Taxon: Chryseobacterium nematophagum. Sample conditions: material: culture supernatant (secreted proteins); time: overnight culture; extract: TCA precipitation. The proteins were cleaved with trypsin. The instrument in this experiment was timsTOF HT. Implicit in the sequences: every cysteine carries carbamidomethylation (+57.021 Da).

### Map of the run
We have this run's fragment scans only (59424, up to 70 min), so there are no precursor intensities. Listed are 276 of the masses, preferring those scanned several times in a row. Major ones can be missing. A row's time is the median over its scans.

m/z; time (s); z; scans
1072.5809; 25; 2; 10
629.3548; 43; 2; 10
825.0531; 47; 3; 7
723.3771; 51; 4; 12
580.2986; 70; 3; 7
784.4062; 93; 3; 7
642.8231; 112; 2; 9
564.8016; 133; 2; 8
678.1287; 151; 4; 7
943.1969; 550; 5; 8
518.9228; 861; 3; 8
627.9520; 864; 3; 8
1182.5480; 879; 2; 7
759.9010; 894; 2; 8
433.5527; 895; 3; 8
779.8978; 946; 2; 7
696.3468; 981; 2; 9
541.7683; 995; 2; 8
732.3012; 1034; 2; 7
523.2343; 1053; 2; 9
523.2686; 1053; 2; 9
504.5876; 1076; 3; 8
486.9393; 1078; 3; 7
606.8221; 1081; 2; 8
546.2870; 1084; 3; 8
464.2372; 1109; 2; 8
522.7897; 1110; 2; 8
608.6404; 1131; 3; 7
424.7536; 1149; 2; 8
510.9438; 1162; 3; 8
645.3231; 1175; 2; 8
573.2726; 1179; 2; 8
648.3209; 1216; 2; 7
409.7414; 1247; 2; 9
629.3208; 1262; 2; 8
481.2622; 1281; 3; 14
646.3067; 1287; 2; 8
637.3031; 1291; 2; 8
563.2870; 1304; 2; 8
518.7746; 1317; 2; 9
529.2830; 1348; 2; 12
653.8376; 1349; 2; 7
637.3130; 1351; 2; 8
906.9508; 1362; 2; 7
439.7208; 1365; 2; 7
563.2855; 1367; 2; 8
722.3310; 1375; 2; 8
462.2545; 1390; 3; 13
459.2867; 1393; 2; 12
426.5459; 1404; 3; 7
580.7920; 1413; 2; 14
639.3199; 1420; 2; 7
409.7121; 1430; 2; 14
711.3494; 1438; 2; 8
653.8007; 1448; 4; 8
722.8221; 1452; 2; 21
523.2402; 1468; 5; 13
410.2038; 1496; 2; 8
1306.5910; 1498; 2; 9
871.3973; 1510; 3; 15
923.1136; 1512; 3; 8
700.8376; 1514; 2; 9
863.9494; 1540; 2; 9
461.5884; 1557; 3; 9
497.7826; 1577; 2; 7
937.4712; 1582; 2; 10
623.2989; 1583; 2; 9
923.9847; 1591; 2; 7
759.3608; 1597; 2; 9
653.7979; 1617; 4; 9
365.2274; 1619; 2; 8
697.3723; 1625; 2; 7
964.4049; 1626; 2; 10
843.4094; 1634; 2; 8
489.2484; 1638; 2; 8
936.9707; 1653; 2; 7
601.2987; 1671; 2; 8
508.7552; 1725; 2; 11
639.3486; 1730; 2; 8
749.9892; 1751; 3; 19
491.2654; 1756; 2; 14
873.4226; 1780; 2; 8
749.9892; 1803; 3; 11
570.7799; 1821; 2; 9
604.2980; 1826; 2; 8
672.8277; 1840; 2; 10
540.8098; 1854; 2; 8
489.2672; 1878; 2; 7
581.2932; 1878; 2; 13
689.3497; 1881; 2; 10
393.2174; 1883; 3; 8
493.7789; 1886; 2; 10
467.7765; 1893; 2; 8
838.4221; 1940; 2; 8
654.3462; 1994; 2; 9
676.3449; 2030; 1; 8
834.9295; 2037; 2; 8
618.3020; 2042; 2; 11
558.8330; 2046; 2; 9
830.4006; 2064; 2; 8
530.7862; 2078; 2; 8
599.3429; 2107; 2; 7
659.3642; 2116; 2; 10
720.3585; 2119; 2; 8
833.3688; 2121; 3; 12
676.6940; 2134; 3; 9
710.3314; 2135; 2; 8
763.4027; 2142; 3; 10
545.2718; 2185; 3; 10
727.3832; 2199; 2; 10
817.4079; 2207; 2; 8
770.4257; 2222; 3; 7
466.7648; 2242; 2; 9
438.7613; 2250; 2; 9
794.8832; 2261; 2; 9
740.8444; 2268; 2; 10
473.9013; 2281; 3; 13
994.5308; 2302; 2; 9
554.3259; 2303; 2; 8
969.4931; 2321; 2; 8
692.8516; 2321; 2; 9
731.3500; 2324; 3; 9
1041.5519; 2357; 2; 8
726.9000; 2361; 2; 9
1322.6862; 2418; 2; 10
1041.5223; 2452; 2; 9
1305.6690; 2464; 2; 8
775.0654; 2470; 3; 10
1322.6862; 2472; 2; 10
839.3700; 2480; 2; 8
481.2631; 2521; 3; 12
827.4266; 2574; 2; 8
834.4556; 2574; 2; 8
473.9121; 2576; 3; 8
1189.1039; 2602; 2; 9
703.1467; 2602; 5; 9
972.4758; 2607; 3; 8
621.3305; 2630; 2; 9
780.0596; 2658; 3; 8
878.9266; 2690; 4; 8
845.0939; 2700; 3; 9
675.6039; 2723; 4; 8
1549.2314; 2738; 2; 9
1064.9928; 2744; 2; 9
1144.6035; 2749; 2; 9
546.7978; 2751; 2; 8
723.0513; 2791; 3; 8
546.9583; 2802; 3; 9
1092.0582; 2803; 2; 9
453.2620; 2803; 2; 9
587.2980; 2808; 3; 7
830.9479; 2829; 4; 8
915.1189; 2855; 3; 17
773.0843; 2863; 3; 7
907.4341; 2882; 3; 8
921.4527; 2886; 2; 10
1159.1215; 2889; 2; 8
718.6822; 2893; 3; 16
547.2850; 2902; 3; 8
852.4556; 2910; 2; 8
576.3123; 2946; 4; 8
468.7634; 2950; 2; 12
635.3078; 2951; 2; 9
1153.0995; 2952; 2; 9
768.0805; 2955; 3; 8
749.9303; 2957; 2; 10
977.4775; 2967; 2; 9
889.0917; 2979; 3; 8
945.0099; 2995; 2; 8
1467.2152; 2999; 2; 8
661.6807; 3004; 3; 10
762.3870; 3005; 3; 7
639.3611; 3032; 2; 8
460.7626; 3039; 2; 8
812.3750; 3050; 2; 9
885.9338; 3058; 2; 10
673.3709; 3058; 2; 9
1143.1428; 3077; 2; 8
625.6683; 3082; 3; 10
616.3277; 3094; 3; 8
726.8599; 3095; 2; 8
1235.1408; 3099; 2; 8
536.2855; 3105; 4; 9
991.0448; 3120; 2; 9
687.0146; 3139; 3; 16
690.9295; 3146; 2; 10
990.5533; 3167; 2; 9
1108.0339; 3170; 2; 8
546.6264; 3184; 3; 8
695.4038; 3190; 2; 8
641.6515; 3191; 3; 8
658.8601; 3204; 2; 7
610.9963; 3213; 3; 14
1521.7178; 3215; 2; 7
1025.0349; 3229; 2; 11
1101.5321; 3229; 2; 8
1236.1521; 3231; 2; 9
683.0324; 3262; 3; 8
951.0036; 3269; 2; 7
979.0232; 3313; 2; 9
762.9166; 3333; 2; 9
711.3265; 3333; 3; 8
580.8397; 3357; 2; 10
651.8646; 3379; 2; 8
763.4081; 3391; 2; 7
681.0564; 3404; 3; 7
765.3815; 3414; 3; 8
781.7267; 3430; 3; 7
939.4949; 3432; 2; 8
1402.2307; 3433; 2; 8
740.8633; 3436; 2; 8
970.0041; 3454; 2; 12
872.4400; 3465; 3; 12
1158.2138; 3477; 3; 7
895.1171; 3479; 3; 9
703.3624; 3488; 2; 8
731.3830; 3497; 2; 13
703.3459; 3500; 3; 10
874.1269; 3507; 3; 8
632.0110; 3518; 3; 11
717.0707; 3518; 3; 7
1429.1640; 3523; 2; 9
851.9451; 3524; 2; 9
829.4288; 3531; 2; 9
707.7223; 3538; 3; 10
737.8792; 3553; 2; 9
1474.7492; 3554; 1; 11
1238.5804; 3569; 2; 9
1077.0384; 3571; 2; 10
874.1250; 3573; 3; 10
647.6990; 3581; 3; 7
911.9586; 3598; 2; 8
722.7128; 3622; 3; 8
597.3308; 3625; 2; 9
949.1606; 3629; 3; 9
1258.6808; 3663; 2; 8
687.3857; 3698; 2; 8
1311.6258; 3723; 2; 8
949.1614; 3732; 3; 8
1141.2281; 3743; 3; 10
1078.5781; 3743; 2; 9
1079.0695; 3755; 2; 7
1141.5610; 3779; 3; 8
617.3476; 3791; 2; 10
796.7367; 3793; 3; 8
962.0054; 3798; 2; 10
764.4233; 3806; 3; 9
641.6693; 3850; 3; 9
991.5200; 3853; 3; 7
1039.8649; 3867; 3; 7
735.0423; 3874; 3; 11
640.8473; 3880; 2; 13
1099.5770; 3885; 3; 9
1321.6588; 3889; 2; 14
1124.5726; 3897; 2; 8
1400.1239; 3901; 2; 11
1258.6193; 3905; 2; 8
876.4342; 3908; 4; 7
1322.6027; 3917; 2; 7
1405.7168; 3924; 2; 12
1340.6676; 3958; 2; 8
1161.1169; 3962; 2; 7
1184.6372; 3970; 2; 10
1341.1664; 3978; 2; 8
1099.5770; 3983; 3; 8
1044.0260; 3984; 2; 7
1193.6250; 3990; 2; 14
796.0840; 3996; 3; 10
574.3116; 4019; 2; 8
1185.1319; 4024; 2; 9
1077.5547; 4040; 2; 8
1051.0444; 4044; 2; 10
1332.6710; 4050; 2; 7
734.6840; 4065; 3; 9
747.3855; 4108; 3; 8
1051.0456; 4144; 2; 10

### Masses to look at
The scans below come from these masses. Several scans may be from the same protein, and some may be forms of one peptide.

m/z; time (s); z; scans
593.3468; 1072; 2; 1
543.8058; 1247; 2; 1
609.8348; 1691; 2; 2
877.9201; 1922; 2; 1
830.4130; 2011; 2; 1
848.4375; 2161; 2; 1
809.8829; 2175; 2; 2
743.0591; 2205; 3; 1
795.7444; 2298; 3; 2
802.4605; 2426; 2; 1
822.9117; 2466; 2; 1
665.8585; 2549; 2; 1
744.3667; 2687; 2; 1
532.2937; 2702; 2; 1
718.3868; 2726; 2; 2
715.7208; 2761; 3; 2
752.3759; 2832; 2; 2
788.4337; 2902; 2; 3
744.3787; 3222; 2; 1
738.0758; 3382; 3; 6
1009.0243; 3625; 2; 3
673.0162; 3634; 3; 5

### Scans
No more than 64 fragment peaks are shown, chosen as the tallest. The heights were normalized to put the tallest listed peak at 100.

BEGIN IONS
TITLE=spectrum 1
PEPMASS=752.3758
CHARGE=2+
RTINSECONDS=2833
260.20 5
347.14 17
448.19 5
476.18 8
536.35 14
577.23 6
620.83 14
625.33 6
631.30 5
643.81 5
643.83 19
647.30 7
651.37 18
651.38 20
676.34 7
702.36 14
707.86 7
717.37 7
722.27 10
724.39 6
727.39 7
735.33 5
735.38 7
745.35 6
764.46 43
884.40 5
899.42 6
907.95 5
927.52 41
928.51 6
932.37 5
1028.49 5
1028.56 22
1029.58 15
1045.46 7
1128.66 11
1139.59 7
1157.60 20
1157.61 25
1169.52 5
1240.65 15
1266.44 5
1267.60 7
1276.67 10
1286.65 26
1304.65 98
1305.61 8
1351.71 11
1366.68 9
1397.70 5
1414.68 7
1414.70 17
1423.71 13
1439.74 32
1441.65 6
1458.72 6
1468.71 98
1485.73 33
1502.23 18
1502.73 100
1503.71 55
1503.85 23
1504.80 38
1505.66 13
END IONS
Possible identities:
1) AQM(ox)ETYIDYILK: 99%
Annotated peaks: {"260.20": "y2+", "347.14": "b3+", "448.19": "a4+", "476.18": "b4+", "536.35": "y4+", "577.23": "b5+", "643.83": "y10-H2O++", "651.37": "y5+", "707.86": "y11-H2O++", "722.27": "b6-H2O+", "764.46": "y6+", "927.52": "y7+", "1028.56": "y8+", "1139.59": "y9-H2O+", "1157.61": "y9+", "1240.65": "y10-CH4SO+", "1286.65": "y10-H2O+", "1304.65": "y10+", "1414.70": "y11-H2O+"}

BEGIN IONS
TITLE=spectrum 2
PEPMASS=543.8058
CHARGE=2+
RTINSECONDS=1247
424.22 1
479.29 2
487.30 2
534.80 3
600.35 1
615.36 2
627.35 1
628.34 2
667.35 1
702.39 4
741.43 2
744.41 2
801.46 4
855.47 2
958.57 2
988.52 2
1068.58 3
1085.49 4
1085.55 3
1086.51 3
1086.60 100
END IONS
Possible identities:
1) ERVSGVLNGR: 90%
Annotated peaks: {"479.29": "y9++", "534.80": "parent-H2O++", "600.35": "a6+", "615.36": "y6+", "628.34": "b6+", "702.39": "y7+", "741.43": "b7+", "801.46": "y8+", "855.47": "b8+", "1086.60": "parent+"}

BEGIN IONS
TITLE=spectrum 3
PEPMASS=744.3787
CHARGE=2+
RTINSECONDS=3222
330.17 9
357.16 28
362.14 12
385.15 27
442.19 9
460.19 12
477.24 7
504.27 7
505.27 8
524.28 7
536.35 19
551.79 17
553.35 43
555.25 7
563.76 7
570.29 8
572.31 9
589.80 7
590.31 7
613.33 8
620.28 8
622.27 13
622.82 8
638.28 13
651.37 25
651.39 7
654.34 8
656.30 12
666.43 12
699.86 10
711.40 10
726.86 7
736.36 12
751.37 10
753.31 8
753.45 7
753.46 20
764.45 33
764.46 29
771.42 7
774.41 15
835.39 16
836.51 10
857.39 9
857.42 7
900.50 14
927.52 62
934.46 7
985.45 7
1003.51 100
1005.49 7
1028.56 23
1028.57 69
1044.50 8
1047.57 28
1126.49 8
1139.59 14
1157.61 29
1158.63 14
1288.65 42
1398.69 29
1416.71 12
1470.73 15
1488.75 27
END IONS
Compared with scan 1, the neutral mass is about 15.99 Da lighter. Recurring here: scan 1's y4+, y5+, y6+, y7+, y8+ and y9+. Shifted by that mass: scan 1's b4+ to 460.19, y10+ to 1288.65.
Possible identities:
1) AQMETYIDYILK: 99%
Annotated peaks: {"362.14": "MET internal", "460.19": "b4+", "505.27": "IDYI internal", "536.35": "y4+", "555.25": "YIDY internal", "651.37": "y5+", "699.86": "y11-H2O++", "764.45": "y6+", "927.52": "y7+", "1028.57": "y8+", "1139.59": "y9-H2O+", "1157.61": "y9+", "1288.65": "y10+", "1398.69": "y11-H2O+", "1416.71": "y11+"}

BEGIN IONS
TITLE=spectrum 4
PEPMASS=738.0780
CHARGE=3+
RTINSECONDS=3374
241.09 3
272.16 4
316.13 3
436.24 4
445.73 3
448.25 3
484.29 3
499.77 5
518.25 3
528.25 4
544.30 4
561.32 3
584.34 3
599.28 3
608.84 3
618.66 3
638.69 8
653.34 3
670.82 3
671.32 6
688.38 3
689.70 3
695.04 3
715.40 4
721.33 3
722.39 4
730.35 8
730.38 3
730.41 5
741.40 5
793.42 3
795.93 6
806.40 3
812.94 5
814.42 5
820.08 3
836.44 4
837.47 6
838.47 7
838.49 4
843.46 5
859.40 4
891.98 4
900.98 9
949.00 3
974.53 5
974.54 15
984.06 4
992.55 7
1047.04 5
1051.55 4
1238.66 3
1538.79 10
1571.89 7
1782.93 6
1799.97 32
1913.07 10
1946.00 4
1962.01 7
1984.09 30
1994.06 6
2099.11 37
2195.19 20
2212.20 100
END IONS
Possible identities:
1) IDAINNLKDLQHYLLEATK: 99%
Annotated peaks: {"272.16": "a3+", "448.25": "y4+", "544.30": "y5-NH3+", "561.32": "y5+", "688.38": "b12++", "837.47": "y7+", "843.46": "y14++", "891.98": "y15-NH3++", "974.53": "y8+", "992.55": "y17++", "1238.66": "b11+", "1538.79": "b13+", "1571.89": "y13+", "1782.93": "y15-NH3+", "1799.97": "y15+", "1913.07": "y16+", "1984.09": "y17+", "2099.11": "y18+", "2212.20": "parent+"}

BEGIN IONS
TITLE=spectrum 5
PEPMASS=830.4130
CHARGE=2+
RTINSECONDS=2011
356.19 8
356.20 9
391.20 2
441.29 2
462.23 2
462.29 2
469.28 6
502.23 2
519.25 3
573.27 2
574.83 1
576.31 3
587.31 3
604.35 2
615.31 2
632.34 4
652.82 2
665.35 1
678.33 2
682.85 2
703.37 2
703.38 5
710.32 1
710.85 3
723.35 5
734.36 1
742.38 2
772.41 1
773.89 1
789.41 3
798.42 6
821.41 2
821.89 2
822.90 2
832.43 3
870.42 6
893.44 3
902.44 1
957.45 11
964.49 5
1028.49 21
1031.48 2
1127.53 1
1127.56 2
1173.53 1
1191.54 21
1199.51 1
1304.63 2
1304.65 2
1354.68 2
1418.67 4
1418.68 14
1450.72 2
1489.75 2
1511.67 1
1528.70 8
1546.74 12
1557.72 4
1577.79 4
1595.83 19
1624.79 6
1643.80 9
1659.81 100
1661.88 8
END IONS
Possible identities:
1) IQNLYASFM(ox)DTGKR: 99%
Annotated peaks: {"356.20": "b3+", "391.20": "NLY internal", "441.29": "a4+", "462.23": "NLYA internal", "469.28": "b4+", "519.25": "QNLY internal", "576.31": "y5+", "604.35": "a5+", "615.31": "b5-NH3+", "632.34": "b5+", "652.82": "y11++", "703.38": "b6+", "723.35": "y6+", "772.41": "b7-H2O+", "821.41": "parent-H2O++", "821.89": "parent-NH3++", "870.42": "y7+", "957.45": "y8+", "964.49": "y9-CH4SO+", "1028.49": "y9+", "1127.56": "y10-CH4SO+", "1173.53": "y10-H2O+", "1191.54": "y10+", "1304.63": "y11+", "1354.68": "y12-CH4SO+", "1418.68": "y12+", "1546.74": "y13+", "1659.81": "parent+"}

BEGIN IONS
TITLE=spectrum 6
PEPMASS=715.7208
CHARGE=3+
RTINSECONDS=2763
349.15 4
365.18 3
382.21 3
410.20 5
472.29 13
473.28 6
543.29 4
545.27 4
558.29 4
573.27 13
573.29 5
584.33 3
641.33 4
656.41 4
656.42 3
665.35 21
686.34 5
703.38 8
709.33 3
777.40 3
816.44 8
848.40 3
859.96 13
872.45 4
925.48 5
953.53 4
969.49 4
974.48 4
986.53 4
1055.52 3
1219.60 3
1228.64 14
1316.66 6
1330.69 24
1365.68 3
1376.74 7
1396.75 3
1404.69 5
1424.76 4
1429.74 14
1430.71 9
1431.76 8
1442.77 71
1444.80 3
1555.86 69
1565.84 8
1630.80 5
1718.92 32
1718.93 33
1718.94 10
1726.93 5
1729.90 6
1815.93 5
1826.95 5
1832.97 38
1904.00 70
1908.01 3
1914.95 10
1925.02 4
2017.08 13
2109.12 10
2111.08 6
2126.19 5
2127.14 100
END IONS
Possible identities:
1) QLANYLLTLEQNRDANLR: 99%
Annotated peaks: {"349.15": "ANY internal", "410.20": "b4-NH3+", "473.28": "y4+", "558.29": "y9++", "573.27": "b5-NH3+", "665.35": "y11++", "686.34": "b6-NH3+", "703.38": "b6+", "859.96": "y14++", "872.45": "b15++", "969.49": "y8-NH3+", "986.53": "y8+", "1228.64": "y10+", "1424.76": "y12-H2O+", "1442.77": "y12+", "1555.86": "y13+", "1718.92": "y14+", "1815.93": "y15-NH3+", "1832.97": "y15+", "1904.00": "y16+", "2017.08": "y17+"}

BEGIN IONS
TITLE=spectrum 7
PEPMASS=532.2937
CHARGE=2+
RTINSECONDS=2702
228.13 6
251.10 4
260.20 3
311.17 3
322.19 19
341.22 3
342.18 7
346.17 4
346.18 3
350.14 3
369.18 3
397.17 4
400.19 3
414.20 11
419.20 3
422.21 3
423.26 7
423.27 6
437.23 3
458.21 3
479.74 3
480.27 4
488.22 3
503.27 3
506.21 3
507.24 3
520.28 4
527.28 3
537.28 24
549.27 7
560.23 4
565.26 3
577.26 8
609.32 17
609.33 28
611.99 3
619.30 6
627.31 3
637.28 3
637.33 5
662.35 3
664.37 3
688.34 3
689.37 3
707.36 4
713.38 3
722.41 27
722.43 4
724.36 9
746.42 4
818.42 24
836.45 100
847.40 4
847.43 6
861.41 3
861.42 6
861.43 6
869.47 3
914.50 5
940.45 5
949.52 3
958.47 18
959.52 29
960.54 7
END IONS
Possible identities:
1) NINLADYLK: 99%
Annotated peaks: {"228.13": "b2+", "260.20": "y2+", "342.18": "b3+", "414.20": "NLAD internal", "423.26": "y3+", "520.28": "y4-H2O+", "609.33": "y5+", "722.41": "y6+", "836.45": "y7+", "949.52": "y8+"}

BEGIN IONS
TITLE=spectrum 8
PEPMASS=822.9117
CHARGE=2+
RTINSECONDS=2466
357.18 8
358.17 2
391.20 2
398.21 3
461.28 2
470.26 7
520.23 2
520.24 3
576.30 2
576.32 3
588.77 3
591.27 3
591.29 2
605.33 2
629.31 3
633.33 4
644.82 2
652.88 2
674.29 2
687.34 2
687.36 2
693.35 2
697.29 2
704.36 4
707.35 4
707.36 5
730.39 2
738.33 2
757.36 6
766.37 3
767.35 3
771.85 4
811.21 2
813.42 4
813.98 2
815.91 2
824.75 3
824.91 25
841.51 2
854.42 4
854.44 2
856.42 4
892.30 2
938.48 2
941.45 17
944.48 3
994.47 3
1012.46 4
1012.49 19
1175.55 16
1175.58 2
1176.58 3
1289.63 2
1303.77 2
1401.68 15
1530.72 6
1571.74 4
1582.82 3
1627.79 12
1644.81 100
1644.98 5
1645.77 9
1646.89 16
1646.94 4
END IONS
Possible identities:
1) IQ(deam)NLYASFMDTGKR: 60%
2) IQN(deam)LYASFMDTGKR: 35%
Annotated peaks (first sequence): {"357.18": "b3+", "391.20": "NLY internal", "461.28": "y4+", "470.26": "b4+", "520.24": "Q(deam)NLY internal", "576.32": "y5+", "605.33": "a5+", "633.33": "b5+", "644.82": "y11++", "687.34": "b6-NH3+", "704.36": "b6+", "707.35": "y6+", "757.36": "y13-H2O++", "766.37": "y13++", "854.42": "y7+", "938.48": "b8+", "941.45": "y8+", "994.47": "y9-H2O+", "1012.49": "y9+", "1175.55": "y10+", "1644.81": "parent+"}

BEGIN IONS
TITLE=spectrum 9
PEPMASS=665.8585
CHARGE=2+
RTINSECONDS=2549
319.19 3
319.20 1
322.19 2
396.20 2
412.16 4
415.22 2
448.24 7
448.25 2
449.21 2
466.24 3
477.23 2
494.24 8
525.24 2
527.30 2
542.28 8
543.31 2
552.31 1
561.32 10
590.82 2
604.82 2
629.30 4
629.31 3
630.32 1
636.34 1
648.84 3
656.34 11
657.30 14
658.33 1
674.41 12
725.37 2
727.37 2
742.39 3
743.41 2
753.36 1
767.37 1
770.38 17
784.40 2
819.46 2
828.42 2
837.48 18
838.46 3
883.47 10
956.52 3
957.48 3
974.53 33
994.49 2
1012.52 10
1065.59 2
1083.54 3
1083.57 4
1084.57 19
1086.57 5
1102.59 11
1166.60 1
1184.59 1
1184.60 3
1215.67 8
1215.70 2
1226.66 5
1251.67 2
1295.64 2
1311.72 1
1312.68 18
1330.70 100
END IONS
Against scan 4, this peptide measures about 881.51 Da lighter. Recurring here: scan 4's y4+, y5+, y7+ and y8+. Shifted by that mass: scan 4's b13+ to 657.30 (b5+ here), y17+ to 1102.59 (y9+ here).
Possible identities:
1) DLQHYLLEATK: 99%
Annotated peaks: {"319.20": "y3+", "415.22": "LEAT internal", "448.24": "y4+", "466.24": "a4+", "494.24": "b4+", "527.30": "HYLL internal", "542.28": "b9++", "543.31": "y5-H2O+", "561.32": "y5+", "629.31": "a5+", "657.30": "b5+", "674.41": "y6+", "742.39": "a6+", "753.36": "b6-NH3+", "770.38": "b6+", "819.46": "y7-H2O+", "837.48": "y7+", "883.47": "b7+", "956.52": "y8-H2O+", "974.53": "y8+", "994.49": "b8-H2O+", "1012.52": "b8+", "1083.54": "b9+", "1084.57": "y9-H2O+", "1102.59": "y9+", "1166.60": "b10-H2O+", "1184.59": "b10+", "1215.67": "y10+", "1330.70": "parent+"}

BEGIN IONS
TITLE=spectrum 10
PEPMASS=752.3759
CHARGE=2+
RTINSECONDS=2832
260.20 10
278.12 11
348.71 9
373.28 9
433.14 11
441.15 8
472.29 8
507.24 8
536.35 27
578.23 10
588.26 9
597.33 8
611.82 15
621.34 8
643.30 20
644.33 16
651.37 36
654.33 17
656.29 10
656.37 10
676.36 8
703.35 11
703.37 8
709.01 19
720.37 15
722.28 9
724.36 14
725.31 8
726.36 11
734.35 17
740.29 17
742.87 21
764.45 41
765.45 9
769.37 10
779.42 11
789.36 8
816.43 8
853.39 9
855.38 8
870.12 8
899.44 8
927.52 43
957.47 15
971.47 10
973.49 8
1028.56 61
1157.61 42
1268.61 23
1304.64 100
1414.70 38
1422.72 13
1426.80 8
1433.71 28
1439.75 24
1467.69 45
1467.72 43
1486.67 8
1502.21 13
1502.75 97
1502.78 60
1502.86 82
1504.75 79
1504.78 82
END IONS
The same precursor as scan 1 and at about the same time. Recurring here: scan 1's y2+, y4+, y5+, y6+, y7+, y8+, y9+ and y10+.
Possible identities:
1) AQM(ox)ETYIDYILK: 99%
Annotated peaks: {"260.20": "y2+", "373.28": "y3+", "536.35": "y4+", "651.37": "y5+", "722.28": "b6-H2O+", "740.29": "b6+", "764.45": "y6+", "927.52": "y7+", "1028.56": "y8+", "1157.61": "y9+", "1304.64": "y10+", "1414.70": "y11-H2O+"}

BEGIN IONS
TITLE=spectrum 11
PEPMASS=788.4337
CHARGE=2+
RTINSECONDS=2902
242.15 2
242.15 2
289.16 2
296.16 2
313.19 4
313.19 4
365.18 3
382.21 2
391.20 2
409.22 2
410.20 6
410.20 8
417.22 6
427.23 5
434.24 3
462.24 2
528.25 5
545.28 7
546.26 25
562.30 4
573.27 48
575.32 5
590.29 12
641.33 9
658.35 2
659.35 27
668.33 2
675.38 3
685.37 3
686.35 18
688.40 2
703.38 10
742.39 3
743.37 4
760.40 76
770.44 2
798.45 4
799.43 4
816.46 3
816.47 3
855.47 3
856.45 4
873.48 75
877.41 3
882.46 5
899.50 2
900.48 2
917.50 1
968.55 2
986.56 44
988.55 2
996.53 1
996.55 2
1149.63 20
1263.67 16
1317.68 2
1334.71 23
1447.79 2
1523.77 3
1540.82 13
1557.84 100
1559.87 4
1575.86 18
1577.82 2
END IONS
Against scan 6, the neutral mass is about 569.29 Da lighter. The peaks in common include that scan's b6+. Moved by the same mass, divided by the ion's charge: that scan's y10+ to 659.35 (y5+ here), y12+ to 873.48 (y7+ here), y13+ to 986.56 (y8+ here), y14+ to 1149.63 (y9+ here), y14++ to 575.32 (y9++ here).
Possible identities:
1) QLANYLLTLEQNR: 99%
Annotated peaks: {"242.15": "b2+", "289.16": "y2+", "296.16": "b3-NH3+", "313.19": "b3+", "391.20": "NYL internal", "409.22": "b4-H2O+", "410.20": "b4-NH3+", "417.22": "y3+", "427.23": "b4+", "546.26": "y4+", "562.30": "a5+", "573.27": "b5-NH3+", "575.32": "y9++", "590.29": "b5+", "641.33": "y5-H2O+", "659.35": "y5+", "675.38": "a6+", "685.37": "b6-H2O+", "686.35": "b6-NH3+", "703.38": "b6+", "742.39": "y6-H2O+", "743.37": "y6-NH3+", "760.40": "y6+", "798.45": "b7-H2O+", "799.43": "b7-NH3+", "816.46": "b7+", "855.47": "y7-H2O+", "856.45": "y7-NH3+", "873.48": "y7+", "899.50": "b8-H2O+", "900.48": "b8-NH3+", "968.55": "y8-H2O+", "986.56": "y8+", "1149.63": "y9+", "1263.67": "y10+", "1317.68": "y11-NH3+", "1334.71": "y11+", "1447.79": "y12+", "1575.86": "parent+"}

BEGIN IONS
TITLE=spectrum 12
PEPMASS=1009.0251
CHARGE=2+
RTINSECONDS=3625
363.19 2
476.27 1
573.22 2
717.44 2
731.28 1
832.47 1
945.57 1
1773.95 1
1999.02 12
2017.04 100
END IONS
Possible identities:
1) ENVDDASLDILDKILSEK: 90%
Annotated peaks: {"363.19": "y3+", "476.27": "y4+", "573.22": "b5+", "717.44": "y6+", "731.28": "b7+", "832.47": "y7+", "945.57": "y8+", "1773.95": "y16+", "2017.04": "parent+"}

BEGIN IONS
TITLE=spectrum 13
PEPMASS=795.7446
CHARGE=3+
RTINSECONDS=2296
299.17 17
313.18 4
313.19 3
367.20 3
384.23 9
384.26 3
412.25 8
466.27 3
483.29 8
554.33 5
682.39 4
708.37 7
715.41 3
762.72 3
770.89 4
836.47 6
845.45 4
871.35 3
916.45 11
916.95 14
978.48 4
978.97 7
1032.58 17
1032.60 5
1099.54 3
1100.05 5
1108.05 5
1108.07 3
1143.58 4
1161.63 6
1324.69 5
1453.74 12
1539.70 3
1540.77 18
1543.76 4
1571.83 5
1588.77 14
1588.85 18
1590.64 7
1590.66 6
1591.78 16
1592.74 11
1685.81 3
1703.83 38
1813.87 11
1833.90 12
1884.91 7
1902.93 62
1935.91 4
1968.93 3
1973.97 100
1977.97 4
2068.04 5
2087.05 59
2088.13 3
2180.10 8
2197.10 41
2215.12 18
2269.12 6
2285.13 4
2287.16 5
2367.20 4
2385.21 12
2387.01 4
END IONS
Possible identities:
1) VAQLAAQYSEYEPVKGSFVNGK: 99%
Annotated peaks: {"299.17": "b3+", "313.19": "AQL internal", "384.23": "AQLA internal", "384.26": "a4+", "412.25": "b4+", "466.27": "b5-NH3+", "483.29": "b5+", "554.33": "b6+", "682.39": "b7+", "708.37": "y7+", "762.72": "y21+++", "770.89": "y14++", "836.47": "y8+", "845.45": "b8+", "916.45": "y16++", "916.95": "y16++ iso1", "978.48": "y18-H2O++", "978.97": "y18-NH3++", "1032.58": "y10+", "1099.54": "y20-NH3++", "1100.05": "y20-NH3++ iso1", "1108.05": "y20++", "1143.58": "y21++", "1161.63": "y11+", "1324.69": "y12+", "1453.74": "y13+", "1540.77": "y14+", "1685.81": "y15-H2O+", "1703.83": "y15+", "1813.87": "y16-H2O+", "1884.91": "y17-H2O+", "1902.93": "y17+", "1973.97": "y18+", "2068.04": "b19+", "2087.05": "y19+", "2197.10": "y20-H2O+", "2215.12": "y20+", "2269.12": "y21-NH3+", "2385.21": "parent+"}

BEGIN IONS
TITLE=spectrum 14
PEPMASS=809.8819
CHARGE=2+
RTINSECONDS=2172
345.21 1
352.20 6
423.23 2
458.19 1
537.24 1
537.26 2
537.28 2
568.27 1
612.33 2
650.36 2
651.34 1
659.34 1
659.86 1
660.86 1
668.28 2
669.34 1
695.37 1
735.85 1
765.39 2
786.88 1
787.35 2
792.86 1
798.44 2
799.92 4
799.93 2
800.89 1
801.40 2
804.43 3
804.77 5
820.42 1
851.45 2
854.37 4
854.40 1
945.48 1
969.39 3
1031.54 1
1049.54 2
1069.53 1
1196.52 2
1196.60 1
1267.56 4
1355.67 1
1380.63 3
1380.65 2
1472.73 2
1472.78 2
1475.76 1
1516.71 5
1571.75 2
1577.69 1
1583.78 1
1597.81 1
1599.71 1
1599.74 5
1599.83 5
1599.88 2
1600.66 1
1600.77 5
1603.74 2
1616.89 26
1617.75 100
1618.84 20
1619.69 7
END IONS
Possible identities:
1) THIANLDWMSSDTK: 90%
Annotated peaks: {"352.20": "b3+", "423.23": "b4+", "537.26": "y5+", "537.28": "b5+", "650.36": "b6+", "668.28": "y6+", "765.39": "b7+", "854.37": "y7+", "969.39": "y8+", "1196.52": "y10+", "1267.56": "y11+", "1380.65": "y12+"}

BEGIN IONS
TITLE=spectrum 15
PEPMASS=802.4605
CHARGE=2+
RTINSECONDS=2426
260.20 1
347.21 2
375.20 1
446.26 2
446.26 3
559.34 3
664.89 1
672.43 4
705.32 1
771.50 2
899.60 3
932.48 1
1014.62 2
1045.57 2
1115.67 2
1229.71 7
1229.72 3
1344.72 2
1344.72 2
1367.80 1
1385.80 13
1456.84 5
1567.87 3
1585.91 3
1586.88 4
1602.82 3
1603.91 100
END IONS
Possible identities:
1) FAGVNTDKVIIGELK: 99%
Annotated peaks: {"260.20": "y2+", "347.21": "a4+", "375.20": "b4+", "446.26": "y4+", "559.34": "y5+", "664.89": "y12++", "672.43": "y6+", "705.32": "b7+", "771.50": "y7+", "899.60": "y8+", "932.48": "b9+", "1014.62": "y9+", "1045.57": "b10+", "1115.67": "y10+", "1229.71": "y11+", "1344.72": "b13+", "1367.80": "y13-H2O+", "1385.80": "y13+", "1456.84": "y14+", "1603.91": "parent+"}

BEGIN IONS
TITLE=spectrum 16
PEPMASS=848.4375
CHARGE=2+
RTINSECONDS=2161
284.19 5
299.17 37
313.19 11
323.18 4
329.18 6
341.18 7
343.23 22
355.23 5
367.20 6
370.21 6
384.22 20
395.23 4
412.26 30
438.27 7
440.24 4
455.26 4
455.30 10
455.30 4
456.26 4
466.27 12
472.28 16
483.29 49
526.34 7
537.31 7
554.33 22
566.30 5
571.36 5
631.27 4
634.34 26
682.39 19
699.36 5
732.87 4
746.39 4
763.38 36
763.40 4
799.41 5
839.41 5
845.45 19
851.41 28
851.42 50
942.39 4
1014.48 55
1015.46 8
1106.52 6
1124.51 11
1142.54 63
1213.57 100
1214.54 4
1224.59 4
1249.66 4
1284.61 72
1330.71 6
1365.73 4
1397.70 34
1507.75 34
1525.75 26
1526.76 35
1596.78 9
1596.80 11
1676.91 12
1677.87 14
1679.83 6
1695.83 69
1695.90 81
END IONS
Compared with scan 13, this peptide measures about 689.35 Da lighter. Shared peaks include scan 13's b3+, b4+, b5+, b6+, b7+ and b8+. Shifted by that mass: that scan's y10+ to 343.23 (y3+ here), y11+ to 472.28 (y4+ here), y14+ to 851.42 (y7+ here), y15+ to 1014.48 (y8+ here), y17+ to 1213.57 (y10+ here).
Possible identities:
1) VAQLAAQYSEYEPVK: 99%
Annotated peaks: {"299.17": "b3+", "313.19": "AQL internal", "343.23": "y3+", "384.22": "AQLA internal", "395.23": "b4-NH3+", "412.26": "b4+", "455.30": "a5+", "466.27": "b5-NH3+", "472.28": "y4+", "483.29": "b5+", "526.34": "a6+", "537.31": "b6-NH3+", "554.33": "b6+", "682.39": "b7+", "763.38": "y13++", "845.45": "b8+", "851.42": "y7+", "1014.48": "y8+", "1142.54": "y9+", "1213.57": "y10+", "1224.59": "b11+", "1284.61": "y11+", "1397.70": "y12+", "1507.75": "y13-H2O+", "1525.75": "y13+", "1526.76": "y13+ iso1", "1596.80": "y14+"}

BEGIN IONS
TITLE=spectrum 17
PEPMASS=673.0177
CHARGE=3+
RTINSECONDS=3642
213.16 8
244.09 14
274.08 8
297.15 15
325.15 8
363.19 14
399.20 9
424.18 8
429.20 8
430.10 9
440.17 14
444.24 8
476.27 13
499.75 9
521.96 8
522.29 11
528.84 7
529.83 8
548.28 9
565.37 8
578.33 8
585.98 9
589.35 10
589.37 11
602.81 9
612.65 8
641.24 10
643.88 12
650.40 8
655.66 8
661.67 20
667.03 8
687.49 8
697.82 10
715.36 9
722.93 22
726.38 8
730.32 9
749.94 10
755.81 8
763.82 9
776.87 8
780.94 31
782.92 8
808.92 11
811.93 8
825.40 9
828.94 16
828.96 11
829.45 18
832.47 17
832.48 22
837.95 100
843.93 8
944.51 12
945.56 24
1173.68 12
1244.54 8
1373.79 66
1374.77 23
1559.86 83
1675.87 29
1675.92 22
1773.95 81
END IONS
Same neutral mass as scan 12, at another charge and at about the same time. The peaks in common include scan 12's y3+, y4+, y7+, y8+ and y16+.
Possible identities:
1) ENVDDASLDILDKILSEK: 99%
Annotated peaks: {"244.09": "b2+", "325.15": "b3-H2O+", "363.19": "y3+", "440.17": "b4-H2O+", "476.27": "y4+", "529.83": "y9++", "578.33": "y10-H2O++", "589.35": "y5+", "643.88": "y11++", "667.03": "parent-H2O+++", "722.93": "y13++", "828.94": "y15-H2O++", "832.48": "y7+", "837.95": "y15++", "944.51": "y17++", "945.56": "y8+", "1173.68": "y10+", "1373.79": "y12+", "1559.86": "y14+", "1773.95": "y16+"}

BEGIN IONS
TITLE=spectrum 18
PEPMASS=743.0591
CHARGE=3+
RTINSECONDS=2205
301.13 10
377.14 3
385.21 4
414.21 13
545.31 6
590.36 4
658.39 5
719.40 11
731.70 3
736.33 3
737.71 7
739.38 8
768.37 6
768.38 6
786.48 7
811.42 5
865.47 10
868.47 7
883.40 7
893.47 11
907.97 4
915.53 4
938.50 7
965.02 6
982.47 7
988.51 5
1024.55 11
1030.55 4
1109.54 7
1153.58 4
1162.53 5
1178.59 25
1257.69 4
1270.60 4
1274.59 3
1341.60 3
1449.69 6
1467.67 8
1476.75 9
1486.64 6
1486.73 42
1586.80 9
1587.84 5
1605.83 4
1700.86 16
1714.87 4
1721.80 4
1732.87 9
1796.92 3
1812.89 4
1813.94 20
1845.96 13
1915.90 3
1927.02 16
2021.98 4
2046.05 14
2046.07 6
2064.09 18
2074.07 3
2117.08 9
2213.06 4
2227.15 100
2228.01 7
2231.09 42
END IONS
Possible identities:
1) YHLINGNASNLDEKLEQIR: 99%
Annotated peaks: {"301.13": "b2+", "414.21": "b3+", "545.31": "y4+", "658.39": "y5+", "786.48": "y6+", "915.53": "y7+", "1030.55": "y8+", "1257.69": "y10+", "1586.80": "y14+", "1700.86": "y15+", "1796.92": "y16-NH3+", "1813.94": "y16+", "1927.02": "y17+", "2046.07": "y18-H2O+", "2064.09": "y18+", "2227.15": "parent+"}

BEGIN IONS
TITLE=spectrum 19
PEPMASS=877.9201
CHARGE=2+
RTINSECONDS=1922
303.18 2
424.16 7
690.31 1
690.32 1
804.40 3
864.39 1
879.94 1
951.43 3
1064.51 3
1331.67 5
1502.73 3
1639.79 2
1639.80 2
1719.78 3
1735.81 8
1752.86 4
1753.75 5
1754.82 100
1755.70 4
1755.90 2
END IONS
Possible identities:
1) DHGNPGLISGFNQDQR: 90%
Annotated peaks: {"303.18": "y2+", "424.16": "b4+", "804.40": "b8+", "951.43": "y8+", "1064.51": "y9+", "1331.67": "y12+", "1502.73": "y14+", "1639.79": "y15+", "1754.82": "parent+"}

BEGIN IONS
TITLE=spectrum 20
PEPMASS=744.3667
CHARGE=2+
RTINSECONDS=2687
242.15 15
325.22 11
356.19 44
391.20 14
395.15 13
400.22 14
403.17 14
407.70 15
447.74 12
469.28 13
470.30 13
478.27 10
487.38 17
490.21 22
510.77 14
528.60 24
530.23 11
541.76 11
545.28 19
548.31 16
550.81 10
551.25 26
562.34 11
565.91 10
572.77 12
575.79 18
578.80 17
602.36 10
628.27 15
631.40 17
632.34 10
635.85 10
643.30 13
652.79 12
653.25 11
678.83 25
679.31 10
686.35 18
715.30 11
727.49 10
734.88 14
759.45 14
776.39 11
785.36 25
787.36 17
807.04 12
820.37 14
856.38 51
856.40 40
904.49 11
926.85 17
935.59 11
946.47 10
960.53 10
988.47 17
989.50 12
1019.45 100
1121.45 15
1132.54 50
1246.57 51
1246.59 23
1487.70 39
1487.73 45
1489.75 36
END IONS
Relative to scan 5, this peptide measures about 172.09 Da lighter. Shared peaks include scan 5's b3+, b4+ and b5+. Moved by the same mass: scan 5's y6+ to 551.25 (y5+ here), y8+ to 785.36 (y7+ here), y9+ to 856.38 (y8+ here), y10+ to 1019.45 (y9+ here), y11+ to 1132.54 (y10+ here).
Possible identities:
1) IQNLYASFMDTGK: 99%
Annotated peaks: {"242.15": "b2+", "356.19": "b3+", "391.20": "NLY internal", "469.28": "b4+", "551.25": "y5+", "632.34": "b5+", "678.83": "y12-H2O++", "679.31": "y12-NH3++", "686.35": "b6-NH3+", "785.36": "y7+", "856.38": "y8+", "1019.45": "y9+", "1132.54": "y10+", "1246.57": "y11+"}

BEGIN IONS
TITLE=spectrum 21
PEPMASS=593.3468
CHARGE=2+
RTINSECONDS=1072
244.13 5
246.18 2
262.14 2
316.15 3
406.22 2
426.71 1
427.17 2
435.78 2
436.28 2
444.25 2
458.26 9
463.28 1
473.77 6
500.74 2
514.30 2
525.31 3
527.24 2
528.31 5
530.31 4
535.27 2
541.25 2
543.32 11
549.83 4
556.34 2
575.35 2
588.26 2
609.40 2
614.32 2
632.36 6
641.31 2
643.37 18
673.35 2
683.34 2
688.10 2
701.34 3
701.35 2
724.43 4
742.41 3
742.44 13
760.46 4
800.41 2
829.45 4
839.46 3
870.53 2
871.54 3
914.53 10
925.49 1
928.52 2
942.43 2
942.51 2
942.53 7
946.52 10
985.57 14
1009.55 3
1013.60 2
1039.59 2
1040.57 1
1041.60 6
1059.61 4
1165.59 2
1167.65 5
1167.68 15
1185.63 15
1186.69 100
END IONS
Possible identities:
1) SLDKVGKPVDK: 99%
Annotated peaks: {"244.13": "y2-H2O+", "262.14": "y2+", "316.15": "b3+", "444.25": "b4+", "458.26": "y4+", "525.31": "b5-H2O+", "543.32": "b5+", "549.83": "y10++", "643.37": "y6+", "724.43": "y7-H2O+", "742.44": "y7+", "870.53": "y8+", "985.57": "y9+", "1039.59": "b10+"}

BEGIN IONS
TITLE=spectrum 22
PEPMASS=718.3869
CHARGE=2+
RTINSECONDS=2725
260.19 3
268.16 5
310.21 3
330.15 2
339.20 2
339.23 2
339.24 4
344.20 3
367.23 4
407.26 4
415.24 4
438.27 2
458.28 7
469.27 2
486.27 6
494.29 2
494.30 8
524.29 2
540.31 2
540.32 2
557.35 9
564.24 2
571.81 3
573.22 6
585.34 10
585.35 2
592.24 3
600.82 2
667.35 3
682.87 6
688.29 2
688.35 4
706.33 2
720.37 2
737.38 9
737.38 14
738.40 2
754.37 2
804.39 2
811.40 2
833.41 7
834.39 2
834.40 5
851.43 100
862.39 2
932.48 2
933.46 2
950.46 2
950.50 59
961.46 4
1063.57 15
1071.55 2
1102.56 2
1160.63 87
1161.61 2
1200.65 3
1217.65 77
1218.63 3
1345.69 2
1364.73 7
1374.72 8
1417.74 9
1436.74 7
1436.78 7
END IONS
Possible identities:
1) AFGPLVNQDSFIK: 99%
Annotated peaks: {"260.19": "y2+", "268.16": "GPL internal", "310.21": "PLV internal", "367.23": "GPLV internal", "407.26": "y3+", "415.24": "FGPL internal", "458.28": "a5+", "486.27": "b5+", "494.30": "y4+", "557.35": "a6+", "571.81": "y10-H2O++", "585.34": "b6+", "600.82": "y11-NH3++", "667.35": "PLVNQD internal", "682.87": "y12++", "737.38": "y6+", "833.41": "y7-H2O+", "834.40": "y7-NH3+", "851.43": "y7+", "932.48": "y8-H2O+", "933.46": "y8-NH3+", "950.50": "y8+", "1063.57": "y9+", "1160.63": "y10+", "1217.65": "y11+", "1364.73": "y12+"}

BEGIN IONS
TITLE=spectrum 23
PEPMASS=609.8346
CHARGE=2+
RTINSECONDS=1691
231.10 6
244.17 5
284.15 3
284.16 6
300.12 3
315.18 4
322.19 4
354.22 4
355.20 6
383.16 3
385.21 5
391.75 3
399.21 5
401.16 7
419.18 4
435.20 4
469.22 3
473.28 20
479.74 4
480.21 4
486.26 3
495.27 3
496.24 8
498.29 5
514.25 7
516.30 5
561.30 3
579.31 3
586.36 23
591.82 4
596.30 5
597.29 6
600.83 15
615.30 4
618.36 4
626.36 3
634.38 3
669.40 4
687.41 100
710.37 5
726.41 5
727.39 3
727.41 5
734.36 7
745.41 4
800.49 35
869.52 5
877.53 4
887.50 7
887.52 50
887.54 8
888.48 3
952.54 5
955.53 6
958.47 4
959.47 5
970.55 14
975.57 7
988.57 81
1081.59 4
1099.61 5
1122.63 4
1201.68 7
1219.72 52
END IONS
Possible identities:
1) TETSLTITQPK: 99%
Annotated peaks: {"231.10": "b2+", "244.17": "y2+", "354.22": "y3-H2O+", "355.20": "y3-NH3+", "401.16": "b4-H2O+", "419.18": "b4+", "473.28": "y4+", "514.25": "b5-H2O+", "586.36": "y5+", "600.83": "parent-H2O++", "615.30": "b6-H2O+", "669.40": "y6-H2O+", "687.41": "y6+", "800.49": "y7+", "869.52": "y8-H2O+", "887.52": "y8+", "958.47": "b9-NH3+", "970.55": "y9-H2O+", "988.57": "y9+", "1099.61": "y10-H2O+"}

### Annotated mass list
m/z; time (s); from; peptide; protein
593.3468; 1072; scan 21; SLDKVGKPVDK; M13 family peptidase (A0A3M7LC85)
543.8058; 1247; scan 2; ERVSGVLNGR; Fibrobacter succinogenes major paralogous domain-containing protein (A0A3M7LC58)
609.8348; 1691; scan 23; TETSLTITQPK; M13 family peptidase (A0A3M7LC85)
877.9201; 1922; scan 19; DHGNPGLISGFNQDQR; M13 family peptidase (A0A3M7LC85)
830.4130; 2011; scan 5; IQNLYASFM(ox)DTGKR; M13 family peptidase (A0A3M7LC85)
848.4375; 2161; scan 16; VAQLAAQYSEYEPVK; M13 family peptidase (A0A3M7LC85)
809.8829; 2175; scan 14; THIANLDWMSSDTK; M13 family peptidase (A0A3M7LC85)
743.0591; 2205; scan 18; YHLINGNASNLDEKLEQIR; M13 family peptidase (A0A3M7LC85)
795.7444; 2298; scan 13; VAQLAAQYSEYEPVKGSFVNGK; M13 family peptidase (A0A3M7LC85)
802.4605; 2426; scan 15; FAGVNTDKVIIGELK; M13 family peptidase (A0A3M7LC85)
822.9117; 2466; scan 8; IQ(deam)NLYASFMDTGKR (site uncertain); M13 family peptidase (A0A3M7LC85)
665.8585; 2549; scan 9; DLQHYLLEATK; M13 family peptidase (A0A3M7LC85)
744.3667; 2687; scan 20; IQNLYASFMDTGK; M13 family peptidase (A0A3M7LC85)
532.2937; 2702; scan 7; NINLADYLK; M13 family peptidase (A0A3M7LC85)
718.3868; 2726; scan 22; AFGPLVNQDSFIK; M13 family peptidase (A0A3M7LC85)
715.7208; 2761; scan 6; QLANYLLTLEQNRDANLR; M13 family peptidase (A0A3M7LC85)
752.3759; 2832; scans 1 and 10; AQM(ox)ETYIDYILK; M13 family peptidase (A0A3M7LC85)
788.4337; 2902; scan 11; QLANYLLTLEQNR; M13 family peptidase (A0A3M7LC85)
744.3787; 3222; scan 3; AQMETYIDYILK; M13 family peptidase (A0A3M7LC85)
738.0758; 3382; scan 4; IDAINNLKDLQHYLLEATK; M13 family peptidase (A0A3M7LC85)
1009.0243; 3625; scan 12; ENVDDASLDILDKILSEK; M13 family peptidase (A0A3M7LC85)
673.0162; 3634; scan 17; ENVDDASLDILDKILSEK; M13 family peptidase (A0A3M7LC85)

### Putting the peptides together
- Scans 1, 3, 4, 5, 6, 7, 8, 9, 10, 11, 12, 13, 14, 15, 16, 17, 18, 19, 20, 21, 22 and 23: 18 peptides of M13 family peptidase (D1632_14280, A0A3M7LC85). These scans cover residues 32-42, 95-112, 122-135, 150-168, 248-265, 280-303, 326-344, 392-403, 407-420, 472-482, 569-590, 616-631 and 665-677 of its 698 residues.